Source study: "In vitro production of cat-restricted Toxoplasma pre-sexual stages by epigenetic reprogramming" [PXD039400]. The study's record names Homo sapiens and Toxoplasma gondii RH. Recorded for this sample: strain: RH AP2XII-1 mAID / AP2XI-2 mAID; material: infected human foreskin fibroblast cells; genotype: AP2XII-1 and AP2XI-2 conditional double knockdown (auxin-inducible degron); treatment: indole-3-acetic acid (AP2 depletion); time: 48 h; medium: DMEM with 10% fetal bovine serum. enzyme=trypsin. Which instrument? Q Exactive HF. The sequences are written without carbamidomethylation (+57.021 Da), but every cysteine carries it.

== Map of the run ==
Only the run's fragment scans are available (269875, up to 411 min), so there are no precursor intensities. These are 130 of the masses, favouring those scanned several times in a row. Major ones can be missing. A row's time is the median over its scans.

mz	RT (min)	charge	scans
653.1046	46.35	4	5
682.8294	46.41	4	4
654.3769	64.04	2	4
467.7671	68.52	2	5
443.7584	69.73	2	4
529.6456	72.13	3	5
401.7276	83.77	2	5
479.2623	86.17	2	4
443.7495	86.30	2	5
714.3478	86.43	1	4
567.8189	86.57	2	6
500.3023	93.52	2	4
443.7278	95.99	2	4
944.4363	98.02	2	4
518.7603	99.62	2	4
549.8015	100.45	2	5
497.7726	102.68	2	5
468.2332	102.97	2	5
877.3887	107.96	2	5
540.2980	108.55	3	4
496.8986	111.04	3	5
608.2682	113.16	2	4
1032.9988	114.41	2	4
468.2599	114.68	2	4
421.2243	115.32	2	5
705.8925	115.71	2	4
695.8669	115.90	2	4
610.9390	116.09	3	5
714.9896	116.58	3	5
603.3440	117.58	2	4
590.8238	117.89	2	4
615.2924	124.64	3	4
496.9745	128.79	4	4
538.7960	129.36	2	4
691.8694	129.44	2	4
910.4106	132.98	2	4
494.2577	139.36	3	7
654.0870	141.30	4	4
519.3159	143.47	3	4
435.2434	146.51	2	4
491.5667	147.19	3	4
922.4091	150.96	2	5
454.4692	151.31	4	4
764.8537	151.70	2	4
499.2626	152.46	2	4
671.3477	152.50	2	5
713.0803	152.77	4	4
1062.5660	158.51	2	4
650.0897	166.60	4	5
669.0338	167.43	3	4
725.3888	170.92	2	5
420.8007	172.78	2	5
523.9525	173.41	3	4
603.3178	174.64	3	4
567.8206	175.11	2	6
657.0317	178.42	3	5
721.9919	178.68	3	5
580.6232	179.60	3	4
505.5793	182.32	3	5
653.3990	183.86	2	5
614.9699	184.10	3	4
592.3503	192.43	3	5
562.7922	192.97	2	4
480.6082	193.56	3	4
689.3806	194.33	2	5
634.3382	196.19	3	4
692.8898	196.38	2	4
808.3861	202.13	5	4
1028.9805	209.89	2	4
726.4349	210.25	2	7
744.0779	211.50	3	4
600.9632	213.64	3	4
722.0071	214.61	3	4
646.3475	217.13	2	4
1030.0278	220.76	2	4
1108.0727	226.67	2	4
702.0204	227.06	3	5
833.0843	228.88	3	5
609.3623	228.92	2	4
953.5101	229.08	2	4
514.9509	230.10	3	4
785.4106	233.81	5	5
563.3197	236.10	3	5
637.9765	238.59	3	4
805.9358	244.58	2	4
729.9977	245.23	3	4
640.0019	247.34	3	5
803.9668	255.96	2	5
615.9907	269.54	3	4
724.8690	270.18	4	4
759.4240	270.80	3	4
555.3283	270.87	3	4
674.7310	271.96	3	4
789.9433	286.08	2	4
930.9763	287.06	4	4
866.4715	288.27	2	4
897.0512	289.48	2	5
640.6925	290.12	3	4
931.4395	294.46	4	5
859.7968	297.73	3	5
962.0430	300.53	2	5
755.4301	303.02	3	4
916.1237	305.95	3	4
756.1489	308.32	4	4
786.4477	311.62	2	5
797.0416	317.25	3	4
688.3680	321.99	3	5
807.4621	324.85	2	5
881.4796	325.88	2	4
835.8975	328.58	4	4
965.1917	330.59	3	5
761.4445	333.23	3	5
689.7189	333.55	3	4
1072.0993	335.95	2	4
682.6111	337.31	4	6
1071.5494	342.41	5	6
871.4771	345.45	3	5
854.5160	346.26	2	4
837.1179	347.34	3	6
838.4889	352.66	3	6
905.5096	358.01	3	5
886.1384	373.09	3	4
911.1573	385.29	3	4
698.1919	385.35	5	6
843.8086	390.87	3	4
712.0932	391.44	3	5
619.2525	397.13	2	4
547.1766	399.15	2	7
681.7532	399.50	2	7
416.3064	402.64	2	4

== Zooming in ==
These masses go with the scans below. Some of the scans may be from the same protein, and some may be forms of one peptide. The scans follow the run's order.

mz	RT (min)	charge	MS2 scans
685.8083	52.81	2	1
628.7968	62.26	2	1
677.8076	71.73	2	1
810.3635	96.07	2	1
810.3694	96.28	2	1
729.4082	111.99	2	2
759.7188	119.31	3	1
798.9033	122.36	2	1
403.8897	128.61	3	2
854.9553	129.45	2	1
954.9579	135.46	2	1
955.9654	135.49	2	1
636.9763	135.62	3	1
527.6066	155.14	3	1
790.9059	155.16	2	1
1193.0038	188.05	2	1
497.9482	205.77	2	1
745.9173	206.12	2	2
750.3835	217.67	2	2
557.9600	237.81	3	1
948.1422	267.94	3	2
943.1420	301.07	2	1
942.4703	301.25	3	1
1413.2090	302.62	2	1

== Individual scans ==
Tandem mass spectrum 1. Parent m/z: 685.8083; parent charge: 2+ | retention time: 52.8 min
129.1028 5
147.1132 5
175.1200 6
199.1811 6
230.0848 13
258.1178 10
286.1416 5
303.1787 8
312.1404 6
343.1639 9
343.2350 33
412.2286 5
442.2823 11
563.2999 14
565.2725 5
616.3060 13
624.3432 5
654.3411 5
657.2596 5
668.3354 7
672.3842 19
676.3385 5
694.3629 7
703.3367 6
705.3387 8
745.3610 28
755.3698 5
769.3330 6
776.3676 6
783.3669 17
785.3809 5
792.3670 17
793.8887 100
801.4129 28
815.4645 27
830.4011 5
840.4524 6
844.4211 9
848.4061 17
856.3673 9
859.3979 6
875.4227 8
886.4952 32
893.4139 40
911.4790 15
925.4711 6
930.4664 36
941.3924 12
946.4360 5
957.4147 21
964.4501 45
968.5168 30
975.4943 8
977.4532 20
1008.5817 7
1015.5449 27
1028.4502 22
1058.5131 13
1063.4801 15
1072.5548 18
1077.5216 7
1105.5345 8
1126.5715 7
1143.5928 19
Proposed peptide: NDLATSGM[+15.9949]FDQR
How sure: 0.90
From: Eukaryotic peptide chain release factor subunit 1 (TGVEG_304710, V4YYZ4, Toxoplasma gondii)
Fragment annotation: {"y1": 175.1200, "y2": 303.1787, "b3": 343.1639, "y4": 565.2725, "y6-64": 705.3387, "y6": 769.3330, "y7-64": 792.3670, "y7": 856.3673, "y8-64": 893.4139, "y8": 957.4147, "y9-64": 964.4501, "y9": 1028.4502}

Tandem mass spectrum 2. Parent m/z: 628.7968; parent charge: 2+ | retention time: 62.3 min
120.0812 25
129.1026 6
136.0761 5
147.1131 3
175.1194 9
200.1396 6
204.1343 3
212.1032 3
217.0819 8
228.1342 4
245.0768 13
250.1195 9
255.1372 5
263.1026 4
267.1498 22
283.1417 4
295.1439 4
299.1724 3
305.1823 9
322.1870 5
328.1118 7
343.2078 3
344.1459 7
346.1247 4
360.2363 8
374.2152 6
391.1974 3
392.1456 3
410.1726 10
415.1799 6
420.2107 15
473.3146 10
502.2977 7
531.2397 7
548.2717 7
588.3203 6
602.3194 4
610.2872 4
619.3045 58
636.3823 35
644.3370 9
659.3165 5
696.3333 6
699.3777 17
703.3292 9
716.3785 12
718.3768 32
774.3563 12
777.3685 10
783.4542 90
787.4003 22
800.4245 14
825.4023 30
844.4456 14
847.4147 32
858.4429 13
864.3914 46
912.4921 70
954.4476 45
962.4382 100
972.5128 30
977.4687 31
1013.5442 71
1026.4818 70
Proposed peptide: FFDEVAQDTGK
How sure: 0.99
From: Eukaryotic peptide chain release factor subunit 1 (TGVEG_304710, V4YYZ4, Toxoplasma gondii)
Fragment annotation: {"F immonium": 120.0812, "y1-18": 129.1026, "y1": 147.1131, "y2": 204.1343, "a2": 267.1498, "b2": 295.1439, "internal VAQ": 299.1724, "y3": 305.1823, "internal DEV": 344.1459, "internal FDE": 392.1456, "b3": 410.1726, "internal DEVA": 415.1799, "y4": 420.2107, "y5-17": 531.2397, "y5": 548.2717, "y6": 619.3045, "y7": 718.3768, "y8": 847.4147, "y9": 962.4382}

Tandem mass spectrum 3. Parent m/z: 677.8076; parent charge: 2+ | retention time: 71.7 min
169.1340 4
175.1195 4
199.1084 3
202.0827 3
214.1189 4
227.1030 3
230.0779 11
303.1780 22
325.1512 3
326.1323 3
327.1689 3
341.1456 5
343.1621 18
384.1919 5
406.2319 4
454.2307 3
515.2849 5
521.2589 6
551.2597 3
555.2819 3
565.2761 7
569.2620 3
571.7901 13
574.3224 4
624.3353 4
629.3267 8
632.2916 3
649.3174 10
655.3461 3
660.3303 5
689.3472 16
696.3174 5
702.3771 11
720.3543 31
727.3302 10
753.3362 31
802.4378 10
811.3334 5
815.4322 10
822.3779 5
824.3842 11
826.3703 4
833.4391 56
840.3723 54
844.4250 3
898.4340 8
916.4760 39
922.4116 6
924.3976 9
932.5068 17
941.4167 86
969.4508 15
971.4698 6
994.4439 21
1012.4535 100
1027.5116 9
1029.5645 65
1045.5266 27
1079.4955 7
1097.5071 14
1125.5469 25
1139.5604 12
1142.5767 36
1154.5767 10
Against scan 1, the neutral mass is about 16.00 Da lighter. The peaks in common include scan 1's b3, y1, y2 and y4. Shifted by that mass: scan 1's y6 to 753.3362, y7 to 840.3723, y8 to 941.4167, y9 to 1012.4535.
Proposed peptide: NDLATSGMFDQR
How sure: 0.99
From: Eukaryotic peptide chain release factor subunit 1 (TGVEG_304710, V4YYZ4, Toxoplasma gondii)
Fragment annotation: {"y1": 175.1195, "a2": 202.0827, "b2": 230.0779, "y2": 303.1780, "b3-18": 325.1512, "b3-17": 326.1323, "b3": 343.1621, "y4": 565.2761, "y5": 696.3174, "y6": 753.3362, "y7": 840.3723, "y8-17": 924.3976, "y8": 941.4167, "y9-18": 994.4439, "y9": 1012.4535, "y10": 1125.5469}

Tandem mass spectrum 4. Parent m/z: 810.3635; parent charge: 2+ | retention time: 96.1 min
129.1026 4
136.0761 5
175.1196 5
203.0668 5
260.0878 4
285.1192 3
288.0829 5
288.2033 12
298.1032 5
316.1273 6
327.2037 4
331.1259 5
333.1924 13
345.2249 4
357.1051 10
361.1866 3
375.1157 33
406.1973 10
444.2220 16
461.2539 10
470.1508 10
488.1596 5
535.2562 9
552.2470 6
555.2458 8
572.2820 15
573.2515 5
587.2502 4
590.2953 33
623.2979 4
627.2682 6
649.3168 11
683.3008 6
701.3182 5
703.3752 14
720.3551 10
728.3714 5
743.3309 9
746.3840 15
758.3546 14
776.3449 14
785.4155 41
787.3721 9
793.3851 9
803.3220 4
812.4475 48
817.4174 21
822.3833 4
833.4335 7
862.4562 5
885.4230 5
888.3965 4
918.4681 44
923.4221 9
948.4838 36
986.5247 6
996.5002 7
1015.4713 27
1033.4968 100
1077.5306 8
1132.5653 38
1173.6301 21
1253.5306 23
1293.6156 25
Proposed peptide: [+42.0106]-ASDGDVDTNIEQWK
How sure: 0.99
From: Eukaryotic peptide chain release factor subunit 1 (TGVEG_304710, V4YYZ4, Toxoplasma gondii)
Fragment annotation: {"y1-18": 129.1026, "internal SD": 203.0668, "internal SDG": 260.0878, "internal DGD": 288.0829, "b3-18": 298.1032, "internal DTN": 331.1259, "y2": 333.1924, "internal SDGD": 375.1157, "y3-17": 444.2220, "y3": 461.2539, "b5-18": 470.1508, "b5": 488.1596, "y4-18": 572.2820, "y4": 590.2953, "y12-18^2+": 701.3182, "y5": 703.3752, "y6": 817.4174, "y7": 918.4681, "y8-18": 1015.4713, "y8": 1033.4968, "y9": 1132.5653}
Further peaks fit a co-eluting peptide: RGDFFYHSENPKYPEVGDLR (3+), giving y1 175.1196, y2 288.2033, b5 623.2979, y7 785.4155, b7 923.4221, y8 948.4838, y10 1173.6301, b10 1253.5306

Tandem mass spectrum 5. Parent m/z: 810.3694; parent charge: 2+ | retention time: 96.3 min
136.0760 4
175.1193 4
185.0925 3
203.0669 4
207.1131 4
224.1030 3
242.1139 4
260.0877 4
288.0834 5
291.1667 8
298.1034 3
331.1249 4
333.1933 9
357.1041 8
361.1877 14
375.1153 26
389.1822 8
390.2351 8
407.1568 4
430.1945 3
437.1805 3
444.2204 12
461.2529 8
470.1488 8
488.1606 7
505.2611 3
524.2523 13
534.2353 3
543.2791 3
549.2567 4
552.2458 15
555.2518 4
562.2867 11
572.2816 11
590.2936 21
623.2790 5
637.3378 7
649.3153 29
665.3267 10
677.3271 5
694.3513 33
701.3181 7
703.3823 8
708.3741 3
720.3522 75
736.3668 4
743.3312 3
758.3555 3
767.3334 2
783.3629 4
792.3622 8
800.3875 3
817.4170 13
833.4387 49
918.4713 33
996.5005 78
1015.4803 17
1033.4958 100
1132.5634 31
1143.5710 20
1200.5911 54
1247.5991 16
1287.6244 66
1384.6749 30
Same precursor as scan 4 and at about the same time. Recurring here: that scan's y2, y3, y4, y5, y6, y7, y8 and y9.
Proposed peptide: [+42.0106]-ASDGDVDTNIEQWK
How sure: 0.90
From: Eukaryotic peptide chain release factor subunit 1 (TGVEG_304710, V4YYZ4, Toxoplasma gondii)
Fragment annotation: {"internal SDG": 260.0877, "internal DGD": 288.0834, "b3-18": 298.1034, "internal DTN": 331.1249, "y2": 333.1933, "internal SDGD": 375.1153, "internal VDTN": 430.1945, "y3-17": 444.2204, "y3": 461.2529, "b5-18": 470.1488, "b5": 488.1606, "y4-18": 572.2816, "y4": 590.2936, "y12-18^2+": 701.3181, "y5": 703.3823, "y6-17": 800.3875, "y6": 817.4170, "y7": 918.4713, "y8-18": 1015.4803, "y8": 1033.4958, "y9": 1132.5634, "y10": 1247.5991}

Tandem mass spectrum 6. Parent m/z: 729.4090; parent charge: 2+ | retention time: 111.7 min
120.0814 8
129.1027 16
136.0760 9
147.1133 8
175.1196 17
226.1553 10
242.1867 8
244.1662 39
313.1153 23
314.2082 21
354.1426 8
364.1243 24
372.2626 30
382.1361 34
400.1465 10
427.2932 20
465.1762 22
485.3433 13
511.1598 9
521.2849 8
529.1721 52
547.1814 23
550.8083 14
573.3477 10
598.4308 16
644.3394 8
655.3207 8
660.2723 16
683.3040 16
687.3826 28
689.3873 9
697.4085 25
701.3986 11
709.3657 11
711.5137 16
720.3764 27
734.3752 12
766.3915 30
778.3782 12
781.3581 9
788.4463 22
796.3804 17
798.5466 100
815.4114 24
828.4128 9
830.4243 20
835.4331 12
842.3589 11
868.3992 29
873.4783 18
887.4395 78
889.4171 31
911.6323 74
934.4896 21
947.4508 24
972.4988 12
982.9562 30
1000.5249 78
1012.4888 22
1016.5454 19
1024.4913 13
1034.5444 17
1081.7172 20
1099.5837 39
Proposed peptide: GN[-17.0265]GTSM[+15.9949]ISLIIKPK
How sure: 0.70
Competing matches: something unlisted [0.30]
From: Eukaryotic peptide chain release factor subunit 1 (TGVEG_304710, V4YYZ4, Toxoplasma gondii), if the peptide is right
Fragment annotation: {"y1-18": 129.1027, "y1": 147.1133, "y2-18": 226.1553, "y2": 244.1662, "b4": 313.1153, "internal ISL": 314.2082, "y3": 372.2626, "b5-18": 382.1361, "b5": 400.1465, "internal ISLI": 427.2932, "y4": 485.3433, "b6-18": 529.1721, "b6": 547.1814, "y10^2+": 573.3477, "y5": 598.4308, "b7": 660.2723, "b8-64": 683.3040, "prec-64^2+": 697.4085, "y6": 711.5137, "b9-64": 796.3804, "y7": 798.5466, "y8": 911.6323}

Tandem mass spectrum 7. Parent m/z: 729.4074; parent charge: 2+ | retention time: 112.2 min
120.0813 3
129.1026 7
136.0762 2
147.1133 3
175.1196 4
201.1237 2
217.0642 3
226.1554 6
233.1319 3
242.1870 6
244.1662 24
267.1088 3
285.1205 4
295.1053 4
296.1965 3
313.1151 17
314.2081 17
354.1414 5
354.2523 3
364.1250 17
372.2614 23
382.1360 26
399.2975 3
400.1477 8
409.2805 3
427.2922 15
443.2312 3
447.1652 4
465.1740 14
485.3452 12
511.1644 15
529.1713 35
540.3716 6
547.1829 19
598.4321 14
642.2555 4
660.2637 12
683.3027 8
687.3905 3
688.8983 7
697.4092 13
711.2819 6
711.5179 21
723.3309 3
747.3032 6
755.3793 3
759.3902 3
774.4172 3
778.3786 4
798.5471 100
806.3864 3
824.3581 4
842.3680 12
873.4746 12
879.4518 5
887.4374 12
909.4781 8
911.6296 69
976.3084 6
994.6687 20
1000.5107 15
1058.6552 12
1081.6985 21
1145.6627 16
Proposed peptide: GN[-17.0265]GTSM[+15.9949]ISLIIKPK
How sure: 0.70
Competing matches: something unlisted [0.30]
From: Eukaryotic peptide chain release factor subunit 1 (TGVEG_304710, V4YYZ4, Toxoplasma gondii), if the peptide is right
Fragment annotation: {"y1-18": 129.1026, "y1": 147.1133, "internal IS": 201.1237, "y2-18": 226.1554, "internal IK": 242.1870, "y2": 244.1662, "a4": 285.1205, "b4-18": 295.1053, "internal ISL-18": 296.1965, "b4": 313.1151, "internal ISL": 314.2081, "y3-18": 354.2523, "y3": 372.2614, "b5-18": 382.1360, "b5": 400.1477, "internal ISLI": 427.2922, "y4": 485.3452, "b6-18": 529.1713, "b6": 547.1829, "y5": 598.4321, "b7-18": 642.2555, "b7": 660.2637, "b8-64": 683.3027, "prec-64^2+": 697.4092, "y6": 711.5179, "b8": 747.3032, "y7": 798.5471, "b9-18": 842.3680, "y8": 911.6296, "y9-64": 994.6687, "y10-64": 1081.6985}

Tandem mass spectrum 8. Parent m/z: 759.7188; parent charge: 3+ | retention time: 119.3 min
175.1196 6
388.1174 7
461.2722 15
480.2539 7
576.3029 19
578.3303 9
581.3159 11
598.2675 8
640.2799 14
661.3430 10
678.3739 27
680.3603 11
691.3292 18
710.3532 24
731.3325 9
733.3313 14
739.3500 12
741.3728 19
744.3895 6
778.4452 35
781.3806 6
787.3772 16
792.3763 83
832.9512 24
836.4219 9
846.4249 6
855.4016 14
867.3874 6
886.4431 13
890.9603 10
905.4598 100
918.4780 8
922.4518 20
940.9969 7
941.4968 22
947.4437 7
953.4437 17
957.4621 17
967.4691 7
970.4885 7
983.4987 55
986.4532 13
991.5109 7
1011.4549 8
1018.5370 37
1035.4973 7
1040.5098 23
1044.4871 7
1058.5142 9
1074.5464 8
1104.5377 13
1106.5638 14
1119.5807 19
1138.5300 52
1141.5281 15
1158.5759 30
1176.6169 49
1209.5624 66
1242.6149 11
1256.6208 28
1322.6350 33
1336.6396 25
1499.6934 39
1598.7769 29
Proposed peptide: TPPNGLVVYCGTIITDDGKEK
How sure: 0.99
From: Eukaryotic peptide chain release factor subunit 1 (TGVEG_304710, V4YYZ4, Toxoplasma gondii)
Fragment annotation: {"y4": 461.2722, "y5": 576.3029, "internal PPNGLV": 578.3303, "y6": 691.3292, "b8": 778.4452, "y7": 792.3763, "y8": 905.4598, "b9": 941.4968, "y18^2+": 991.5109, "y9": 1018.5370, "y10": 1119.5807, "b11-17": 1141.5281, "b11": 1158.5759, "y11": 1176.6169, "y12": 1336.6396, "y13": 1499.6934, "y14": 1598.7769}

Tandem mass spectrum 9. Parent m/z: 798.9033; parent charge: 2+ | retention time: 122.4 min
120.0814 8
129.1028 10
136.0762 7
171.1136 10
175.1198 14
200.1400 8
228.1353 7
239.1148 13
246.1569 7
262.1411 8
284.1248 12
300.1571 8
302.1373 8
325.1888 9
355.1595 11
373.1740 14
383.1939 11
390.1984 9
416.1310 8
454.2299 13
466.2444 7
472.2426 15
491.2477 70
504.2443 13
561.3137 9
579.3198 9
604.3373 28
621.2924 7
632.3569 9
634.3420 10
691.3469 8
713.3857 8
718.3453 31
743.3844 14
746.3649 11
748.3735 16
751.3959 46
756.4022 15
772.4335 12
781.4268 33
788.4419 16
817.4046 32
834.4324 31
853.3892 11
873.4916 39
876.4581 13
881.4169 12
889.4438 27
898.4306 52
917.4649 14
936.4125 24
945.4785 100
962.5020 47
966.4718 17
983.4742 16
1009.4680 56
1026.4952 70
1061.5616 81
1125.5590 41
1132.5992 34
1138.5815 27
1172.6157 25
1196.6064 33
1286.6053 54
Proposed peptide: VAETAVQM[+15.9949]FITQDK
How sure: 0.99
From: Eukaryotic peptide chain release factor subunit 1 (TGVEG_304710, V4YYZ4, Toxoplasma gondii)
Fragment annotation: {"F immonium": 120.0814, "y1-18": 129.1028, "b2": 171.1136, "y2": 262.1411, "internal AET-18": 284.1248, "b3": 300.1571, "internal AET": 302.1373, "y3-17": 373.1740, "b4-18": 383.1939, "y3": 390.1984, "b5-18": 454.2299, "b5": 472.2426, "y4": 491.2477, "y5": 604.3373, "y6": 751.3959, "y7-17": 881.4169, "y7": 898.4306, "y8-64": 962.5020, "y8-17": 1009.4680, "y8": 1026.4952, "y9-64": 1061.5616, "y9": 1125.5590, "y10-64": 1132.5992, "y10": 1196.6064}

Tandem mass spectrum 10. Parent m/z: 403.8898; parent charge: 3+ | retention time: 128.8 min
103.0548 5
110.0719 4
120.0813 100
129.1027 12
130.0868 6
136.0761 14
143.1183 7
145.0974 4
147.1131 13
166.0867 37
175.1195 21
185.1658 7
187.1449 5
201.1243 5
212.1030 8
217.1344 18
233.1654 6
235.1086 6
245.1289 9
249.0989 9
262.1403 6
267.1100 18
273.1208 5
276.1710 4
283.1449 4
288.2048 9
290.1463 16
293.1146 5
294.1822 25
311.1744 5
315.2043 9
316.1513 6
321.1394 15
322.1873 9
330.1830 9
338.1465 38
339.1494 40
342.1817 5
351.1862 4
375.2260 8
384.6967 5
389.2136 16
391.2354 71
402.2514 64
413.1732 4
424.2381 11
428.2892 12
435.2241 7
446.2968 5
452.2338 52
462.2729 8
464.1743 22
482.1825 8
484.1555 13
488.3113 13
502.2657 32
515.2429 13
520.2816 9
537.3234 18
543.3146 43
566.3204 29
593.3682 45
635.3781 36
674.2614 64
Proposed peptide: KVSIDFEPFK
How sure: 0.99
From: Eukaryotic peptide chain release factor subunit 1 (TGVEG_304710, V4YYZ4, Toxoplasma gondii)
Fragment annotation: {"F immonium": 120.0813, "y1-18": 129.1027, "y1-17": 130.0868, "y1": 147.1131, "y2-18": 276.1710, "y2": 294.1822, "b3": 315.2043, "internal SID": 316.1513, "y3": 391.2354, "b4": 428.2892, "y4-18": 502.2657, "y4": 520.2816, "b5": 543.3146}

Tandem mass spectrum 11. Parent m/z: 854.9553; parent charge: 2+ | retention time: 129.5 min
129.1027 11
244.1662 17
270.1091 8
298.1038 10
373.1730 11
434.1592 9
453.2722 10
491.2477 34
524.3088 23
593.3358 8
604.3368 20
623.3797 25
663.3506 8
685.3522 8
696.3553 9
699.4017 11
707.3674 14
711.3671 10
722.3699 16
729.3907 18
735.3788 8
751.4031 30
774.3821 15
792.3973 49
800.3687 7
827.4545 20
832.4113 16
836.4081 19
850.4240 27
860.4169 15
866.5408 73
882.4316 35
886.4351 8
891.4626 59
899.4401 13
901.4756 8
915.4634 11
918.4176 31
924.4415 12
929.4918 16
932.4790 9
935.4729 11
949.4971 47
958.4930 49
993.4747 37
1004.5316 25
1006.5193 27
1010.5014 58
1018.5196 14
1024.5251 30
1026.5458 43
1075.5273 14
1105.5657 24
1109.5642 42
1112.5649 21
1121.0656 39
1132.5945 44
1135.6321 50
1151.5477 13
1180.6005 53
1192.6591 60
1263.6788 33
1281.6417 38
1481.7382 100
Compared with scan 9, the neutral mass is about 112.10 Da heavier. Recurring here: scan 9's y4, y5 and y6.
Proposed peptide: KVAETAVQMFITQDK
How sure: 0.99
From: Eukaryotic peptide chain release factor subunit 1 (TGVEG_304710, V4YYZ4, Toxoplasma gondii)
Fragment annotation: {"y1-18": 129.1027, "y3-17": 373.1730, "y4": 491.2477, "y5": 604.3368, "b7": 699.4017, "y6": 751.4031, "b8": 827.4545, "y7": 882.4316, "b9": 958.4930, "y8-17": 993.4747, "y8": 1010.5014, "b10": 1105.5657, "y9": 1109.5642, "y10": 1180.6005, "y11": 1281.6417, "y13": 1481.7382}

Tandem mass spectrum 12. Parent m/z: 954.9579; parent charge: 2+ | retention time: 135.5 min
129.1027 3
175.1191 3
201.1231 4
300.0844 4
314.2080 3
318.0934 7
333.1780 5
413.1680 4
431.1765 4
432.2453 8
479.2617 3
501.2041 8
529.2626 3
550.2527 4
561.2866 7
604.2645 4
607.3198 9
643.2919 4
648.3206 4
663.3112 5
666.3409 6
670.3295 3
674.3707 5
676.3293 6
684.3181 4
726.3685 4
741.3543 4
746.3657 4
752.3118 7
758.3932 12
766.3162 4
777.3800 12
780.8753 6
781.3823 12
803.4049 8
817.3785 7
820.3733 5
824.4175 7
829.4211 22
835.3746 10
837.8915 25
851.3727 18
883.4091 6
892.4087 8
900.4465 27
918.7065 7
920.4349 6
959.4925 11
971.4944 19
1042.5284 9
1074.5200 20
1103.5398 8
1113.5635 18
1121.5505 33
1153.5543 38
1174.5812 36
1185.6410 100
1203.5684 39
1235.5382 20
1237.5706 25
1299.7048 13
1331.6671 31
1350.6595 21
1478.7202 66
Proposed peptide: DDSLFKEDGVELEVADK
How sure: 0.99
From: Eukaryotic peptide chain release factor subunit 1 (TGVEG_304710, V4YYZ4, Toxoplasma gondii)
Fragment annotation: {"y1-18": 129.1027, "b3-18": 300.0844, "b3": 318.0934, "y3": 333.1780, "b4-18": 413.1680, "b4": 431.1765, "y4": 432.2453, "y10-17^2+": 529.2626, "y5": 561.2866, "y12^2+": 666.3409, "y6": 674.3707, "y7": 803.4049, "b7-18": 817.3785, "b7": 835.3746, "y9": 959.4925, "y10": 1074.5200, "y11": 1203.5684, "b11": 1235.5382, "y12": 1331.6671, "y13": 1478.7202}

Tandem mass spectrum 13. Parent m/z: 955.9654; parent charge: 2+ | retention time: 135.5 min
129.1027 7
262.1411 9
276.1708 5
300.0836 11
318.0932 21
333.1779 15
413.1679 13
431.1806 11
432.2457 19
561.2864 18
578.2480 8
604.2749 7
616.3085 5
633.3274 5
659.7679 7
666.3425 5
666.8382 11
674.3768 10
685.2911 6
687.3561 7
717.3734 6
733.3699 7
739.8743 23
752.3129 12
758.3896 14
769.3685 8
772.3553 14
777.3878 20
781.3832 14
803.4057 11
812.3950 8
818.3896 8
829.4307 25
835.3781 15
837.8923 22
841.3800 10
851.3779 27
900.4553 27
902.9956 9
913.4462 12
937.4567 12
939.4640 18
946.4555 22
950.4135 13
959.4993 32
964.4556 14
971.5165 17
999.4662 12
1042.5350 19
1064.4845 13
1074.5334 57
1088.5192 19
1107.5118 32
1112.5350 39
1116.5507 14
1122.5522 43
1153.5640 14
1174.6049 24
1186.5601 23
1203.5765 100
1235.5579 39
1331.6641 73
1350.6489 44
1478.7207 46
Proposed peptide: DDSLFKEDGVELEVADK picked at isotope +2
How sure: 0.99
From: Eukaryotic peptide chain release factor subunit 1 (TGVEG_304710, V4YYZ4, Toxoplasma gondii)
Fragment annotation: {"y1-18": 129.1027, "y2": 262.1411, "internal FK": 276.1708, "b3-18": 300.0836, "b3": 318.0932, "y3": 333.1779, "b4-18": 413.1679, "b4": 431.1806, "y4": 432.2457, "y5": 561.2864, "b5": 578.2480, "y12^2+": 666.3425, "y12^2+ isotope": 666.8382, "y6": 674.3768, "y13^2+": 739.8743, "y7": 803.4057, "b7": 835.3781, "prec-17^2+": 946.4555, "b8": 950.4135, "y9": 959.4993, "y10": 1074.5334, "y11-17": 1186.5601, "y11": 1203.5765, "b11": 1235.5579, "y12": 1331.6641, "y13": 1478.7207}

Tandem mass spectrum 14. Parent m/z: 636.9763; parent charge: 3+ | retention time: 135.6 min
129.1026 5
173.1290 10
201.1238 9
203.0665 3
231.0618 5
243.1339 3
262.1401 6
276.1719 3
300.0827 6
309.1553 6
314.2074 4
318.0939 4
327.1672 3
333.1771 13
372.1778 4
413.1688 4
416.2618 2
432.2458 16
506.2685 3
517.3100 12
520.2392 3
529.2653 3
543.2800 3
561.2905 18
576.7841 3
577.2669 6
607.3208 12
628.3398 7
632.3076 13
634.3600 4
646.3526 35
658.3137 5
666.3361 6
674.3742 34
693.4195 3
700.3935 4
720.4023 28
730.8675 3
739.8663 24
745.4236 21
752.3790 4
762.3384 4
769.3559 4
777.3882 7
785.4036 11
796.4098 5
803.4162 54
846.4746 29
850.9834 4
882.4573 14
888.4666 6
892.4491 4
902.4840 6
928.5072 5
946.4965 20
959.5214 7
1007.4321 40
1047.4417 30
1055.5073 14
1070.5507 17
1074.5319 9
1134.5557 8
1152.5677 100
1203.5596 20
Same neutral mass as scan 12, in a different charge state and at about the same time. Recurring here: scan 12's b3, y3, y4, y5, y6, y7, y10 and y12^2+.
Proposed peptide: DDSLFKEDGVELEVADK
How sure: 0.99
From: Eukaryotic peptide chain release factor subunit 1 (TGVEG_304710, V4YYZ4, Toxoplasma gondii)
Fragment annotation: {"y1-18": 129.1026, "a2": 203.0665, "b2": 231.0618, "y2": 262.1401, "b3-18": 300.0827, "b3": 318.0939, "y3": 333.1771, "internal ELE": 372.1778, "b4-18": 413.1688, "y4": 432.2458, "internal FKED": 520.2392, "y5-18": 543.2800, "y5": 561.2905, "y12^2+": 666.3361, "y6": 674.3742, "y13-18^2+": 730.8675, "y13^2+": 739.8663, "y7-18": 785.4036, "y14^2+": 796.4098, "y7": 803.4162, "y8": 902.4840, "b9": 1007.4321, "y10": 1074.5319}

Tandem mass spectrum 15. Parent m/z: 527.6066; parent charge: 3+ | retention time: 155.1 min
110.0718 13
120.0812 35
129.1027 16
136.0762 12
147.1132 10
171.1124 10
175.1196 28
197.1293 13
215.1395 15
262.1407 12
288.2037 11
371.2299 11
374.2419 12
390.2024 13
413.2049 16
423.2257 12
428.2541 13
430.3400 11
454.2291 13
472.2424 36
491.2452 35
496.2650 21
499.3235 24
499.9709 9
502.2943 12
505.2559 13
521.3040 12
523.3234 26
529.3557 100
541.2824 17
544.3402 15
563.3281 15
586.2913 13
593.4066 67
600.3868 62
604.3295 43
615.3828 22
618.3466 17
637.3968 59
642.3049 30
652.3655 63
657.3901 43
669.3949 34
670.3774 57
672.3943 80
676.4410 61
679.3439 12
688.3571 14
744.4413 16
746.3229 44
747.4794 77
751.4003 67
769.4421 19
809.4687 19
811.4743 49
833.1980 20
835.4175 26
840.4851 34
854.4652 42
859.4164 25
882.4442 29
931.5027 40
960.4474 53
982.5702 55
Relative to scan 9, this peptide measures about 15.99 Da lighter. Shared peaks include scan 9's b2, b5, y2, y3, y4, y5 and y6. Shifted by that mass: scan 9's y7 to 882.4442.
Proposed peptide: VAETAVQMFITQDK
How sure: 0.99
From: Eukaryotic peptide chain release factor subunit 1 (TGVEG_304710, V4YYZ4, Toxoplasma gondii)
Fragment annotation: {"F immonium": 120.0812, "y1-18": 129.1027, "y1": 147.1132, "b2": 171.1124, "y2": 262.1407, "y3": 390.2024, "b5-18": 454.2291, "b5": 472.2424, "y4": 491.2452, "y5": 604.3295, "y6": 751.4003, "y7": 882.4442, "b9-17": 960.4474}

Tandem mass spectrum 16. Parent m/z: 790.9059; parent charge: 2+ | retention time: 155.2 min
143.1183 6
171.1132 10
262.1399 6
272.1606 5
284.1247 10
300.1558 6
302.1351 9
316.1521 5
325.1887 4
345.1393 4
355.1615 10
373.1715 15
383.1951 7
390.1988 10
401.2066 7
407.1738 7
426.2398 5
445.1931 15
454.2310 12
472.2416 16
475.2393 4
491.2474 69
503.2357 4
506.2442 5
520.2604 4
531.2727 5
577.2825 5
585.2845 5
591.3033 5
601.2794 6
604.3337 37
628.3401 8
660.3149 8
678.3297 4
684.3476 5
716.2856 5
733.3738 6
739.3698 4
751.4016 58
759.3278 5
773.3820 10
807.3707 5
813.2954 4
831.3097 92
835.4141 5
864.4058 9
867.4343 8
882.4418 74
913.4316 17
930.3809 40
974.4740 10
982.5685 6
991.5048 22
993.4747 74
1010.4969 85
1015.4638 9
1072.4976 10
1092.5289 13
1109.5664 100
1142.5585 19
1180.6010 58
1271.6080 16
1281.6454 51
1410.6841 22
The same neutral mass as scan 15, in a different charge state and at about the same time. Shared peaks include that scan's b2, b5, y2, y3, y4, y5, y6 and y7.
Proposed peptide: VAETAVQMFITQDK
How sure: 0.99
From: Eukaryotic peptide chain release factor subunit 1 (TGVEG_304710, V4YYZ4, Toxoplasma gondii)
Fragment annotation: {"a2": 143.1183, "b2": 171.1132, "y2": 262.1399, "a3": 272.1606, "internal AET-18": 284.1247, "b3": 300.1558, "internal AET": 302.1351, "internal TQD": 345.1393, "y3-17": 373.1715, "b4-18": 383.1951, "y3": 390.1988, "b4": 401.2066, "internal QMF": 407.1738, "b5-18": 454.2310, "b5": 472.2416, "y4": 491.2474, "internal VQMF": 506.2442, "internal QMFI": 520.2604, "y5": 604.3337, "y6": 751.4016, "y7": 882.4418, "y8-17": 993.4747, "y8": 1010.4969, "y9-17": 1092.5289, "y9": 1109.5664, "y10": 1180.6010, "y11": 1281.6454, "y12": 1410.6841}

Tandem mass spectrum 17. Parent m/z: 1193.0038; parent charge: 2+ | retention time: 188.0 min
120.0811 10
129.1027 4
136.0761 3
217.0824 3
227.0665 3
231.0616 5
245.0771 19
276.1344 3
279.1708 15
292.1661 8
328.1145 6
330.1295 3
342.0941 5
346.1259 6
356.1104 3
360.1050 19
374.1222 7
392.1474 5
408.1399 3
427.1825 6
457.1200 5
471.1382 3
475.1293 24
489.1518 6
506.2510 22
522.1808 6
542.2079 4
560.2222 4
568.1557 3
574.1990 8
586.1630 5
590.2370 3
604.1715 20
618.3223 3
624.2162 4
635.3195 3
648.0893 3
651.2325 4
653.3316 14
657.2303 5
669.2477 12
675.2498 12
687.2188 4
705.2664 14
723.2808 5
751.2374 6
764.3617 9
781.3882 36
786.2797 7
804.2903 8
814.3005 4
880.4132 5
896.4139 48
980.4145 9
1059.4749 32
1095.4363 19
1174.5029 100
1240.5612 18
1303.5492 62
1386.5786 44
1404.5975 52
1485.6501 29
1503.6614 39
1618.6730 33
Proposed peptide: YKVDFQDYDETVDDEDEFI
How sure: 0.99
From: Eukaryotic peptide chain release factor subunit 1 (TGVEG_304710, V4YYZ4, Toxoplasma gondii)
Fragment annotation: {"F immonium": 120.0811, "Y immonium": 136.0761, "internal DE-28": 217.0824, "internal DE-18": 227.0665, "internal DD": 231.0616, "internal DE": 245.0771, "internal FQ": 276.1344, "y2": 279.1708, "b2": 292.1661, "internal DET-18": 328.1145, "internal VDD": 330.1295, "internal DDE-18": 342.0941, "internal DET": 346.1259, "internal EDE-18": 356.1104, "internal DDE": 360.1050, "internal EDE": 374.1222, "internal DEF": 392.1474, "internal YDE": 408.1399, "internal DDED": 475.1293, "internal QDYD": 522.1808, "b5-18": 635.3195, "b5": 653.3316, "b6-17": 764.3617, "b6": 781.3882, "b7": 896.4139, "b8": 1059.4749, "b9": 1174.5029, "b10": 1303.5492, "b11-18": 1386.5786, "b11": 1404.5975, "b12-18": 1485.6501, "b12": 1503.6614, "b13": 1618.6730}

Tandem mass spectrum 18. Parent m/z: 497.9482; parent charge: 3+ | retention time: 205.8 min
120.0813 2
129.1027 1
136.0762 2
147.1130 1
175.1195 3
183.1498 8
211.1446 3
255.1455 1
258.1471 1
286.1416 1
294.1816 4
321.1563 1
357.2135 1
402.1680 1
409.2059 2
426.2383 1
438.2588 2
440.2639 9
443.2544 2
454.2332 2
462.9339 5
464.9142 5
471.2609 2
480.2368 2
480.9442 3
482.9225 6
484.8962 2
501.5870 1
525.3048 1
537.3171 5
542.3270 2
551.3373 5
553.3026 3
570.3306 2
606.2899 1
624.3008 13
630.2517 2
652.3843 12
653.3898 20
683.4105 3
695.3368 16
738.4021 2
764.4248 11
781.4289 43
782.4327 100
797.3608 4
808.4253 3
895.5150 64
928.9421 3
Proposed peptide: VNVSGLILAGSADFK picked at isotope +1
How sure: 0.90
From: Eukaryotic peptide chain release factor subunit 1 (TGVEG_304710, V4YYZ4, Toxoplasma gondii)
Fragment annotation: {"F immonium": 120.0813, "y1-18": 129.1027, "y1": 147.1130, "y2": 294.1816, "y3": 409.2059, "a6": 542.3270, "b6-17": 553.3026, "b6": 570.3306, "y6-18": 606.2899, "y6": 624.3008, "b7": 683.4105, "y7": 695.3368, "y8": 808.4253}

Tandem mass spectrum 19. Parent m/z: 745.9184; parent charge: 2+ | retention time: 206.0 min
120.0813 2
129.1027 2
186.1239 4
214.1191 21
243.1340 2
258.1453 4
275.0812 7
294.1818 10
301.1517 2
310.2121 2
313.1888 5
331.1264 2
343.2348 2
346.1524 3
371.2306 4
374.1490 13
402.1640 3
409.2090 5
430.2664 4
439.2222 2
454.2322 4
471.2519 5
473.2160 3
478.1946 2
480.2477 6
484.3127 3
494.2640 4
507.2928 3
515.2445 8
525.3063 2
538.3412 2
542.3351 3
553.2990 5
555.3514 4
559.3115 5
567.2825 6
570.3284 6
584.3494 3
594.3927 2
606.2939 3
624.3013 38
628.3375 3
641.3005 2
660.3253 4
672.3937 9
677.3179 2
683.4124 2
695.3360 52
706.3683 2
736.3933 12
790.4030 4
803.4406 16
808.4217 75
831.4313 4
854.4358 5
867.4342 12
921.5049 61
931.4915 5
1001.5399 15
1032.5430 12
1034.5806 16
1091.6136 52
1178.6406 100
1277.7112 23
Proposed peptide: VNVSGLILAGSADFK
How sure: 0.99
From: Eukaryotic peptide chain release factor subunit 1 (TGVEG_304710, V4YYZ4, Toxoplasma gondii)
Fragment annotation: {"F immonium": 120.0813, "y1-18": 129.1027, "a2": 186.1239, "b2": 214.1191, "internal SGL": 258.1453, "y2": 294.1818, "internal NVS": 301.1517, "b3": 313.1888, "internal GSAD": 331.1264, "internal SGLI": 371.2306, "y3": 409.2090, "y4": 480.2477, "b6-17": 553.2990, "y5": 567.2825, "b6": 570.3284, "y6-18": 606.2939, "y6": 624.3013, "y7-18": 677.3179, "b7": 683.4124, "y7": 695.3360, "y8-18": 790.4030, "y8": 808.4217, "y9": 921.5049, "y10": 1034.5806, "y11": 1091.6136, "y12": 1178.6406, "y13": 1277.7112}
Further peaks fit a co-eluting peptide: CNVVGKPVITATQMLESM[+15.9949]IK (3+), giving b2 275.0812, b3 374.1490, b4 473.2160, y4 494.2640, y6 736.3933, y7 867.4342

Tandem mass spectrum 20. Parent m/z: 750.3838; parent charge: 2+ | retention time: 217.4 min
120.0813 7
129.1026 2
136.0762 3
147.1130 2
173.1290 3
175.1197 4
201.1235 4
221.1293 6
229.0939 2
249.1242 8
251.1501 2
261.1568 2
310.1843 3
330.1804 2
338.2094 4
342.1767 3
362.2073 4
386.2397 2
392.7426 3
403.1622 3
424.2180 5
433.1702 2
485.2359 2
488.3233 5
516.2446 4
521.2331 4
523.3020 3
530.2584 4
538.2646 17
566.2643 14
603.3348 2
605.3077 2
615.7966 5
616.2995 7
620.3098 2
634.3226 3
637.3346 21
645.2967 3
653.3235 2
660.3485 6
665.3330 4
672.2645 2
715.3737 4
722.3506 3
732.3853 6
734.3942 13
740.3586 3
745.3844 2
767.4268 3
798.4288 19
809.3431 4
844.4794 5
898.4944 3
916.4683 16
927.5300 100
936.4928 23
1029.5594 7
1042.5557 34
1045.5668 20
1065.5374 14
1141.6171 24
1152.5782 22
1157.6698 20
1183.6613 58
Proposed peptide: ISFSEWLVNNYK
How sure: 0.99
From: Eukaryotic peptide chain release factor subunit 1 (TGVEG_304710, V4YYZ4, Toxoplasma gondii)
Fragment annotation: {"F immonium": 120.0813, "y1-18": 129.1026, "Y immonium": 136.0762, "y1": 147.1130, "a2": 173.1290, "b2": 201.1235, "b3-18": 330.1804, "internal SEW": 403.1622, "y3": 424.2180, "internal SEWL": 516.2446, "y4-17": 521.2331, "y4": 538.2646, "y5-17": 620.3098, "y5": 637.3346, "y7": 936.4928, "y8": 1065.5374, "y9": 1152.5782}

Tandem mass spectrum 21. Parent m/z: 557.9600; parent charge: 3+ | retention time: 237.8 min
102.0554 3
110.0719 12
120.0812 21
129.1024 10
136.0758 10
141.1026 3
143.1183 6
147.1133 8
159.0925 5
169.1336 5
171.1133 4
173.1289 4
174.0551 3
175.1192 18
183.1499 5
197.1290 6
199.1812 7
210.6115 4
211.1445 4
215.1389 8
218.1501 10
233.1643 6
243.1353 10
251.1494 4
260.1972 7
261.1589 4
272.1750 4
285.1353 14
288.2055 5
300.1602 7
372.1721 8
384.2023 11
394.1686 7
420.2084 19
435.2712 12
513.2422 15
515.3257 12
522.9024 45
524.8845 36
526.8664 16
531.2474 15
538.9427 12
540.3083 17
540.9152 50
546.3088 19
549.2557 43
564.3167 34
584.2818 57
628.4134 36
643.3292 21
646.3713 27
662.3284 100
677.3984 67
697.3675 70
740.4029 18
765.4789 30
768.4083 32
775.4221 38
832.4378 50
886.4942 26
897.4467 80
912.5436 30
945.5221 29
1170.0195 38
Proposed peptide: FHVEALAELLESDAK
How sure: 0.99
From: Eukaryotic peptide chain release factor subunit 1 (TGVEG_304710, V4YYZ4, Toxoplasma gondii)
Fragment annotation: {"E immonium": 102.0554, "H immonium": 110.0719, "F immonium": 120.0812, "y1-18": 129.1024, "y1": 147.1133, "y4^2+": 210.6115, "internal EL-28": 215.1389, "y2": 218.1501, "internal EL": 243.1353, "b2": 285.1353, "b3": 384.2023, "y4": 420.2084, "b4": 513.2422, "y5-18": 531.2474, "y5": 549.2557, "b5": 584.2818, "y6": 662.3284, "b6": 697.3675, "b7": 768.4083, "y7": 775.4221, "b8": 897.4467}

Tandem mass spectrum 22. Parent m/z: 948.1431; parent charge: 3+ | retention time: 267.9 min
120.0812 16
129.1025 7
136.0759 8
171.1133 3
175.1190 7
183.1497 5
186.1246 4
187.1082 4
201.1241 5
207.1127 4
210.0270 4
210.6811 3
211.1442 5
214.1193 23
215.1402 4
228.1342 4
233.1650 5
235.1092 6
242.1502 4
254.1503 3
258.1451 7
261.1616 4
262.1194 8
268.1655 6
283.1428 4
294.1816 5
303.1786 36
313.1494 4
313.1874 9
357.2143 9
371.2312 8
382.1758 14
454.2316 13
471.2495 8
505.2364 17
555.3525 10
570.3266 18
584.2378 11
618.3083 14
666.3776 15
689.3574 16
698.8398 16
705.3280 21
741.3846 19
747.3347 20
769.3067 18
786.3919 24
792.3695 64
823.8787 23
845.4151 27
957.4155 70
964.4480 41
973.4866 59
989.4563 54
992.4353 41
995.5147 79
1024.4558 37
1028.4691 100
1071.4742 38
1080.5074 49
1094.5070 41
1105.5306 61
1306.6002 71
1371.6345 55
Relative to scan 1, the neutral mass is about 1471.81 Da heavier. Shared peaks include that scan's y1, y2 and y8.
Proposed peptide: VNVSGLILAGSADFKNDLATSGM[+15.9949]FDQR
How sure: 0.90
From: Eukaryotic peptide chain release factor subunit 1 (TGVEG_304710, V4YYZ4, Toxoplasma gondii)
Fragment annotation: {"F immonium": 120.0812, "y1": 175.1190, "a2": 186.1246, "b2": 214.1193, "y4^2+": 283.1428, "y2": 303.1786, "b3": 313.1874, "b6": 570.3266, "b7-17": 666.3776, "y7-64": 792.3695, "y8": 957.4155, "y9-64": 964.4480, "y20^2+": 1080.5074, "y12-64": 1306.6002}

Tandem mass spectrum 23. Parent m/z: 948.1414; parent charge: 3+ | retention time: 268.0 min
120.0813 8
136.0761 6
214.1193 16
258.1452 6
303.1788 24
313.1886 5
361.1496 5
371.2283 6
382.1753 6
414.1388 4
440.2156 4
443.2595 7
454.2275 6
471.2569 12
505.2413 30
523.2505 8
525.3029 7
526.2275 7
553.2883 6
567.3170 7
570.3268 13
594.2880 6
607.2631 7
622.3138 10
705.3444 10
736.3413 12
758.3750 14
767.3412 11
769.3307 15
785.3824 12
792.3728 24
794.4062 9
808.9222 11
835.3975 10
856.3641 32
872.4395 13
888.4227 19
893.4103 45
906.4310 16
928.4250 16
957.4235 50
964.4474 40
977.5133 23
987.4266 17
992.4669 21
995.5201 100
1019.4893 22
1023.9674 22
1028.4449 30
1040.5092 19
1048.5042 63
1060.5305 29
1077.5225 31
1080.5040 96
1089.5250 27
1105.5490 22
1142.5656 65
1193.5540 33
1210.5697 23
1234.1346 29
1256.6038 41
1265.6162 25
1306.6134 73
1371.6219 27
The same precursor as scan 22 and at about the same time. Recurring here: scan 22's b2, b3, b6, y2, y8 and y20^2+.
Proposed peptide: VNVSGLILAGSADFKNDLATSGM[+15.9949]FDQR
How sure: 0.90
From: Eukaryotic peptide chain release factor subunit 1 (TGVEG_304710, V4YYZ4, Toxoplasma gondii)
Fragment annotation: {"F immonium": 120.0813, "b2": 214.1193, "internal SGL": 258.1452, "y2": 303.1788, "b3": 313.1886, "internal SGLI": 371.2283, "b5-17": 440.2156, "internal KNDL": 471.2569, "internal DFKN": 505.2413, "b6": 570.3268, "y6": 769.3307, "y7": 856.3641, "y8-64": 893.4103, "y8": 957.4235, "y9-64": 964.4474, "y19^2+": 1023.9674, "y9": 1028.4449, "y20-64^2+": 1048.5042, "y20^2+": 1080.5040, "y24-18^2+": 1256.6038, "y24^2+": 1265.6162, "y12-64": 1306.6134}

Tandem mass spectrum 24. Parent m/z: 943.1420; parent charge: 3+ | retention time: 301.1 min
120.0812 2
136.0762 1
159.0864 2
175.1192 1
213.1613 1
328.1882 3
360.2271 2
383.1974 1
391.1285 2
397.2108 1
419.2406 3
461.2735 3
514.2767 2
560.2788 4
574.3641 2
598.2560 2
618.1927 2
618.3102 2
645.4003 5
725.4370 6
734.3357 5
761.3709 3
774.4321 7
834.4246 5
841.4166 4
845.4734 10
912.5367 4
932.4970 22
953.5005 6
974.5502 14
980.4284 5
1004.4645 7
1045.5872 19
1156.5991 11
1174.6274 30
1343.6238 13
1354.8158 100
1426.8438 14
Proposed peptide: IVDVSYGGDN[+0.9840]GFNQAIELSAEALTNVK picked at isotope +2
How sure: 0.50
Competing matches: IVDVSYGGDNGFNQAIELSAEALTNVK picked at isotope +3 [0.30]; IVDVSYGGDNGFN[+0.9840]QAIELSAEALTNVK picked at isotope +2 [0.10]; something unlisted [0.10]
Deamidation and a 13C precursor both add about 1 Da.
From: Eukaryotic peptide chain release factor subunit 1 (TGVEG_304710, V4YYZ4, Toxoplasma gondii)
Fragment annotation (first sequence): {"F immonium": 120.0812, "Y immonium": 136.0762, "b2": 213.1613, "b3": 328.1882, "y3": 360.2271, "y4": 461.2735, "y5": 574.3641, "y6": 645.4003, "y7": 774.4321, "y8": 845.4734, "y9": 932.4970, "y10": 1045.5872, "y11-18": 1156.5991, "y11": 1174.6274}

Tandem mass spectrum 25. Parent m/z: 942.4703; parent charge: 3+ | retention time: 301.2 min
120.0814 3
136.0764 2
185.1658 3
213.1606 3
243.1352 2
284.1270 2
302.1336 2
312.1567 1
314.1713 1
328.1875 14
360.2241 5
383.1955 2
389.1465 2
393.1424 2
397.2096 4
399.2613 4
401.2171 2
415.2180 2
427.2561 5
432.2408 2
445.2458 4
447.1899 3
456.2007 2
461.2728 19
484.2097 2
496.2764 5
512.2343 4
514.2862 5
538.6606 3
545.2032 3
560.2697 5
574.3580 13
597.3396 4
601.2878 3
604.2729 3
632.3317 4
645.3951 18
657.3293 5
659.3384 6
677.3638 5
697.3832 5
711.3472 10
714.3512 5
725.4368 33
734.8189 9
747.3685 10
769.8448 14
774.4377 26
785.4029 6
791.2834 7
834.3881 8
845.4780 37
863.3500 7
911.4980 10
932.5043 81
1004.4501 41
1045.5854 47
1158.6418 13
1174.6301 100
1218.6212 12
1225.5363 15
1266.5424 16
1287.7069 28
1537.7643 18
Proposed peptide: IVDVSYGGDN[+0.9840]GFNQAIELSAEALTNVK
How sure: 0.85
Competing matches: something unlisted [0.15]
From: Eukaryotic peptide chain release factor subunit 1 (TGVEG_304710, V4YYZ4, Toxoplasma gondii)
Fragment annotation: {"F immonium": 120.0814, "Y immonium": 136.0764, "a2": 185.1658, "b2": 213.1606, "internal IE": 243.1352, "internal DVS-18": 284.1270, "internal DVS": 302.1336, "internal VDV": 314.1713, "b3": 328.1875, "y3": 360.2241, "internal YGGD": 393.1424, "a4": 399.2613, "internal EALT": 415.2180, "b4": 427.2561, "y4": 461.2728, "b5-18": 496.2764, "b5": 514.2862, "y5": 574.3580, "y6": 645.3951, "b6-18": 659.3384, "y7": 774.4377, "y8": 845.4780, "y9": 932.5043, "y10": 1045.5854, "y11": 1174.6301, "b12": 1225.5363, "y12": 1287.7069}

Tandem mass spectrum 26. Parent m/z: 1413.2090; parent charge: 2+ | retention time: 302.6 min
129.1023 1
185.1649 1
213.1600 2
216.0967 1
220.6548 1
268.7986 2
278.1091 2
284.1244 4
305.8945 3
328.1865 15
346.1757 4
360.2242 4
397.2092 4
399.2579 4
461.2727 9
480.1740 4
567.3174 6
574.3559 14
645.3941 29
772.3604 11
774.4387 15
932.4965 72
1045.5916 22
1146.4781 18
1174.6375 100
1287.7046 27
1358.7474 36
Proposed peptide: IVDVSYGGDNGFNQAIELSAEALTNVK picked at isotope +1
How sure: 0.75
Competing matches: IVDVSYGGDN[+0.9840]GFNQAIELSAEALTNVK [0.10]; something unlisted [0.15]
Deamidation and a 13C precursor both add about 1 Da.
From: Eukaryotic peptide chain release factor subunit 1 (TGVEG_304710, V4YYZ4, Toxoplasma gondii)
Fragment annotation (first sequence): {"y1-18": 129.1023, "a2": 185.1649, "b2": 213.1600, "internal TN": 216.0967, "b3": 328.1865, "y3": 360.2242, "y4": 461.2727, "y5": 574.3559, "y6": 645.3941, "y7": 774.4387, "y9": 932.4965, "y10": 1045.5916, "y11": 1174.6375, "y12": 1287.7046, "y13": 1358.7474}

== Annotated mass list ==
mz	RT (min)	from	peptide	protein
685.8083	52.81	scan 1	NDLATSGM[+15.9949]FDQR	Eukaryotic peptide chain release factor subunit 1 (V4YYZ4)
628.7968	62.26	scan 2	FFDEVAQDTGK	Eukaryotic peptide chain release factor subunit 1 (V4YYZ4)
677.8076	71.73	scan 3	NDLATSGMFDQR	Eukaryotic peptide chain release factor subunit 1 (V4YYZ4)
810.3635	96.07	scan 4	[+42.0106]-ASDGDVDTNIEQWK	Eukaryotic peptide chain release factor subunit 1 (V4YYZ4)
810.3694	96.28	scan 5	[+42.0106]-ASDGDVDTNIEQWK	Eukaryotic peptide chain release factor subunit 1 (V4YYZ4)
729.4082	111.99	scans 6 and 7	GN[-17.0265]GTSM[+15.9949]ISLIIKPK (uncertain)	Eukaryotic peptide chain release factor subunit 1 (V4YYZ4), if the peptide is right
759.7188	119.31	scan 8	TPPNGLVVYCGTIITDDGKEK	Eukaryotic peptide chain release factor subunit 1 (V4YYZ4)
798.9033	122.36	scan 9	VAETAVQM[+15.9949]FITQDK	Eukaryotic peptide chain release factor subunit 1 (V4YYZ4)
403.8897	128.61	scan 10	KVSIDFEPFK	Eukaryotic peptide chain release factor subunit 1 (V4YYZ4)
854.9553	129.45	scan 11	KVAETAVQMFITQDK	Eukaryotic peptide chain release factor subunit 1 (V4YYZ4)
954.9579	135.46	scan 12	DDSLFKEDGVELEVADK	Eukaryotic peptide chain release factor subunit 1 (V4YYZ4)
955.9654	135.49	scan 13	DDSLFKEDGVELEVADK picked at isotope +2	Eukaryotic peptide chain release factor subunit 1 (V4YYZ4)
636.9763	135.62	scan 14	DDSLFKEDGVELEVADK	Eukaryotic peptide chain release factor subunit 1 (V4YYZ4)
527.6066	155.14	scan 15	VAETAVQMFITQDK	Eukaryotic peptide chain release factor subunit 1 (V4YYZ4)
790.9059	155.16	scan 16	VAETAVQMFITQDK	Eukaryotic peptide chain release factor subunit 1 (V4YYZ4)
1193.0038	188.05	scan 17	YKVDFQDYDETVDDEDEFI	Eukaryotic peptide chain release factor subunit 1 (V4YYZ4)
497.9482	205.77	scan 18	VNVSGLILAGSADFK picked at isotope +1	Eukaryotic peptide chain release factor subunit 1 (V4YYZ4)
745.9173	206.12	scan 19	VNVSGLILAGSADFK	Eukaryotic peptide chain release factor subunit 1 (V4YYZ4)
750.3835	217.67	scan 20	ISFSEWLVNNYK	Eukaryotic peptide chain release factor subunit 1 (V4YYZ4)
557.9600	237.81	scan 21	FHVEALAELLESDAK	Eukaryotic peptide chain release factor subunit 1 (V4YYZ4)
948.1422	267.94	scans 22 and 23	VNVSGLILAGSADFKNDLATSGM[+15.9949]FDQR	Eukaryotic peptide chain release factor subunit 1 (V4YYZ4)
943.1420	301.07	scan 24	IVDVSYGGDN[+0.9840]GFNQAIELSAEALTNVK picked at isotope +2 (uncertain)	Eukaryotic peptide chain release factor subunit 1 (V4YYZ4)
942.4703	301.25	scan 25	IVDVSYGGDN[+0.9840]GFNQAIELSAEALTNVK	Eukaryotic peptide chain release factor subunit 1 (V4YYZ4)
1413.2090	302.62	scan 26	IVDVSYGGDNGFNQAIELSAEALTNVK picked at isotope +1 (uncertain)	Eukaryotic peptide chain release factor subunit 1 (V4YYZ4)

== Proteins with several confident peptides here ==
- Scans 1, 2, 3, 4, 5, 8, 9, 10, 11, 12, 13, 14, 15, 16, 17, 18, 19, 20, 21, 22, 23, 24, 25 and 26: 14 peptides of Eukaryotic peptide chain release factor subunit 1 (TGVEG_304710, V4YYZ4, Toxoplasma gondii). These scans cover residues 386-399, 471-501, 514-528, 587-628, 636-662, 673-683, 736-764 and 796-814 of its 814 residues. Scans 6 and 7 may belong here too.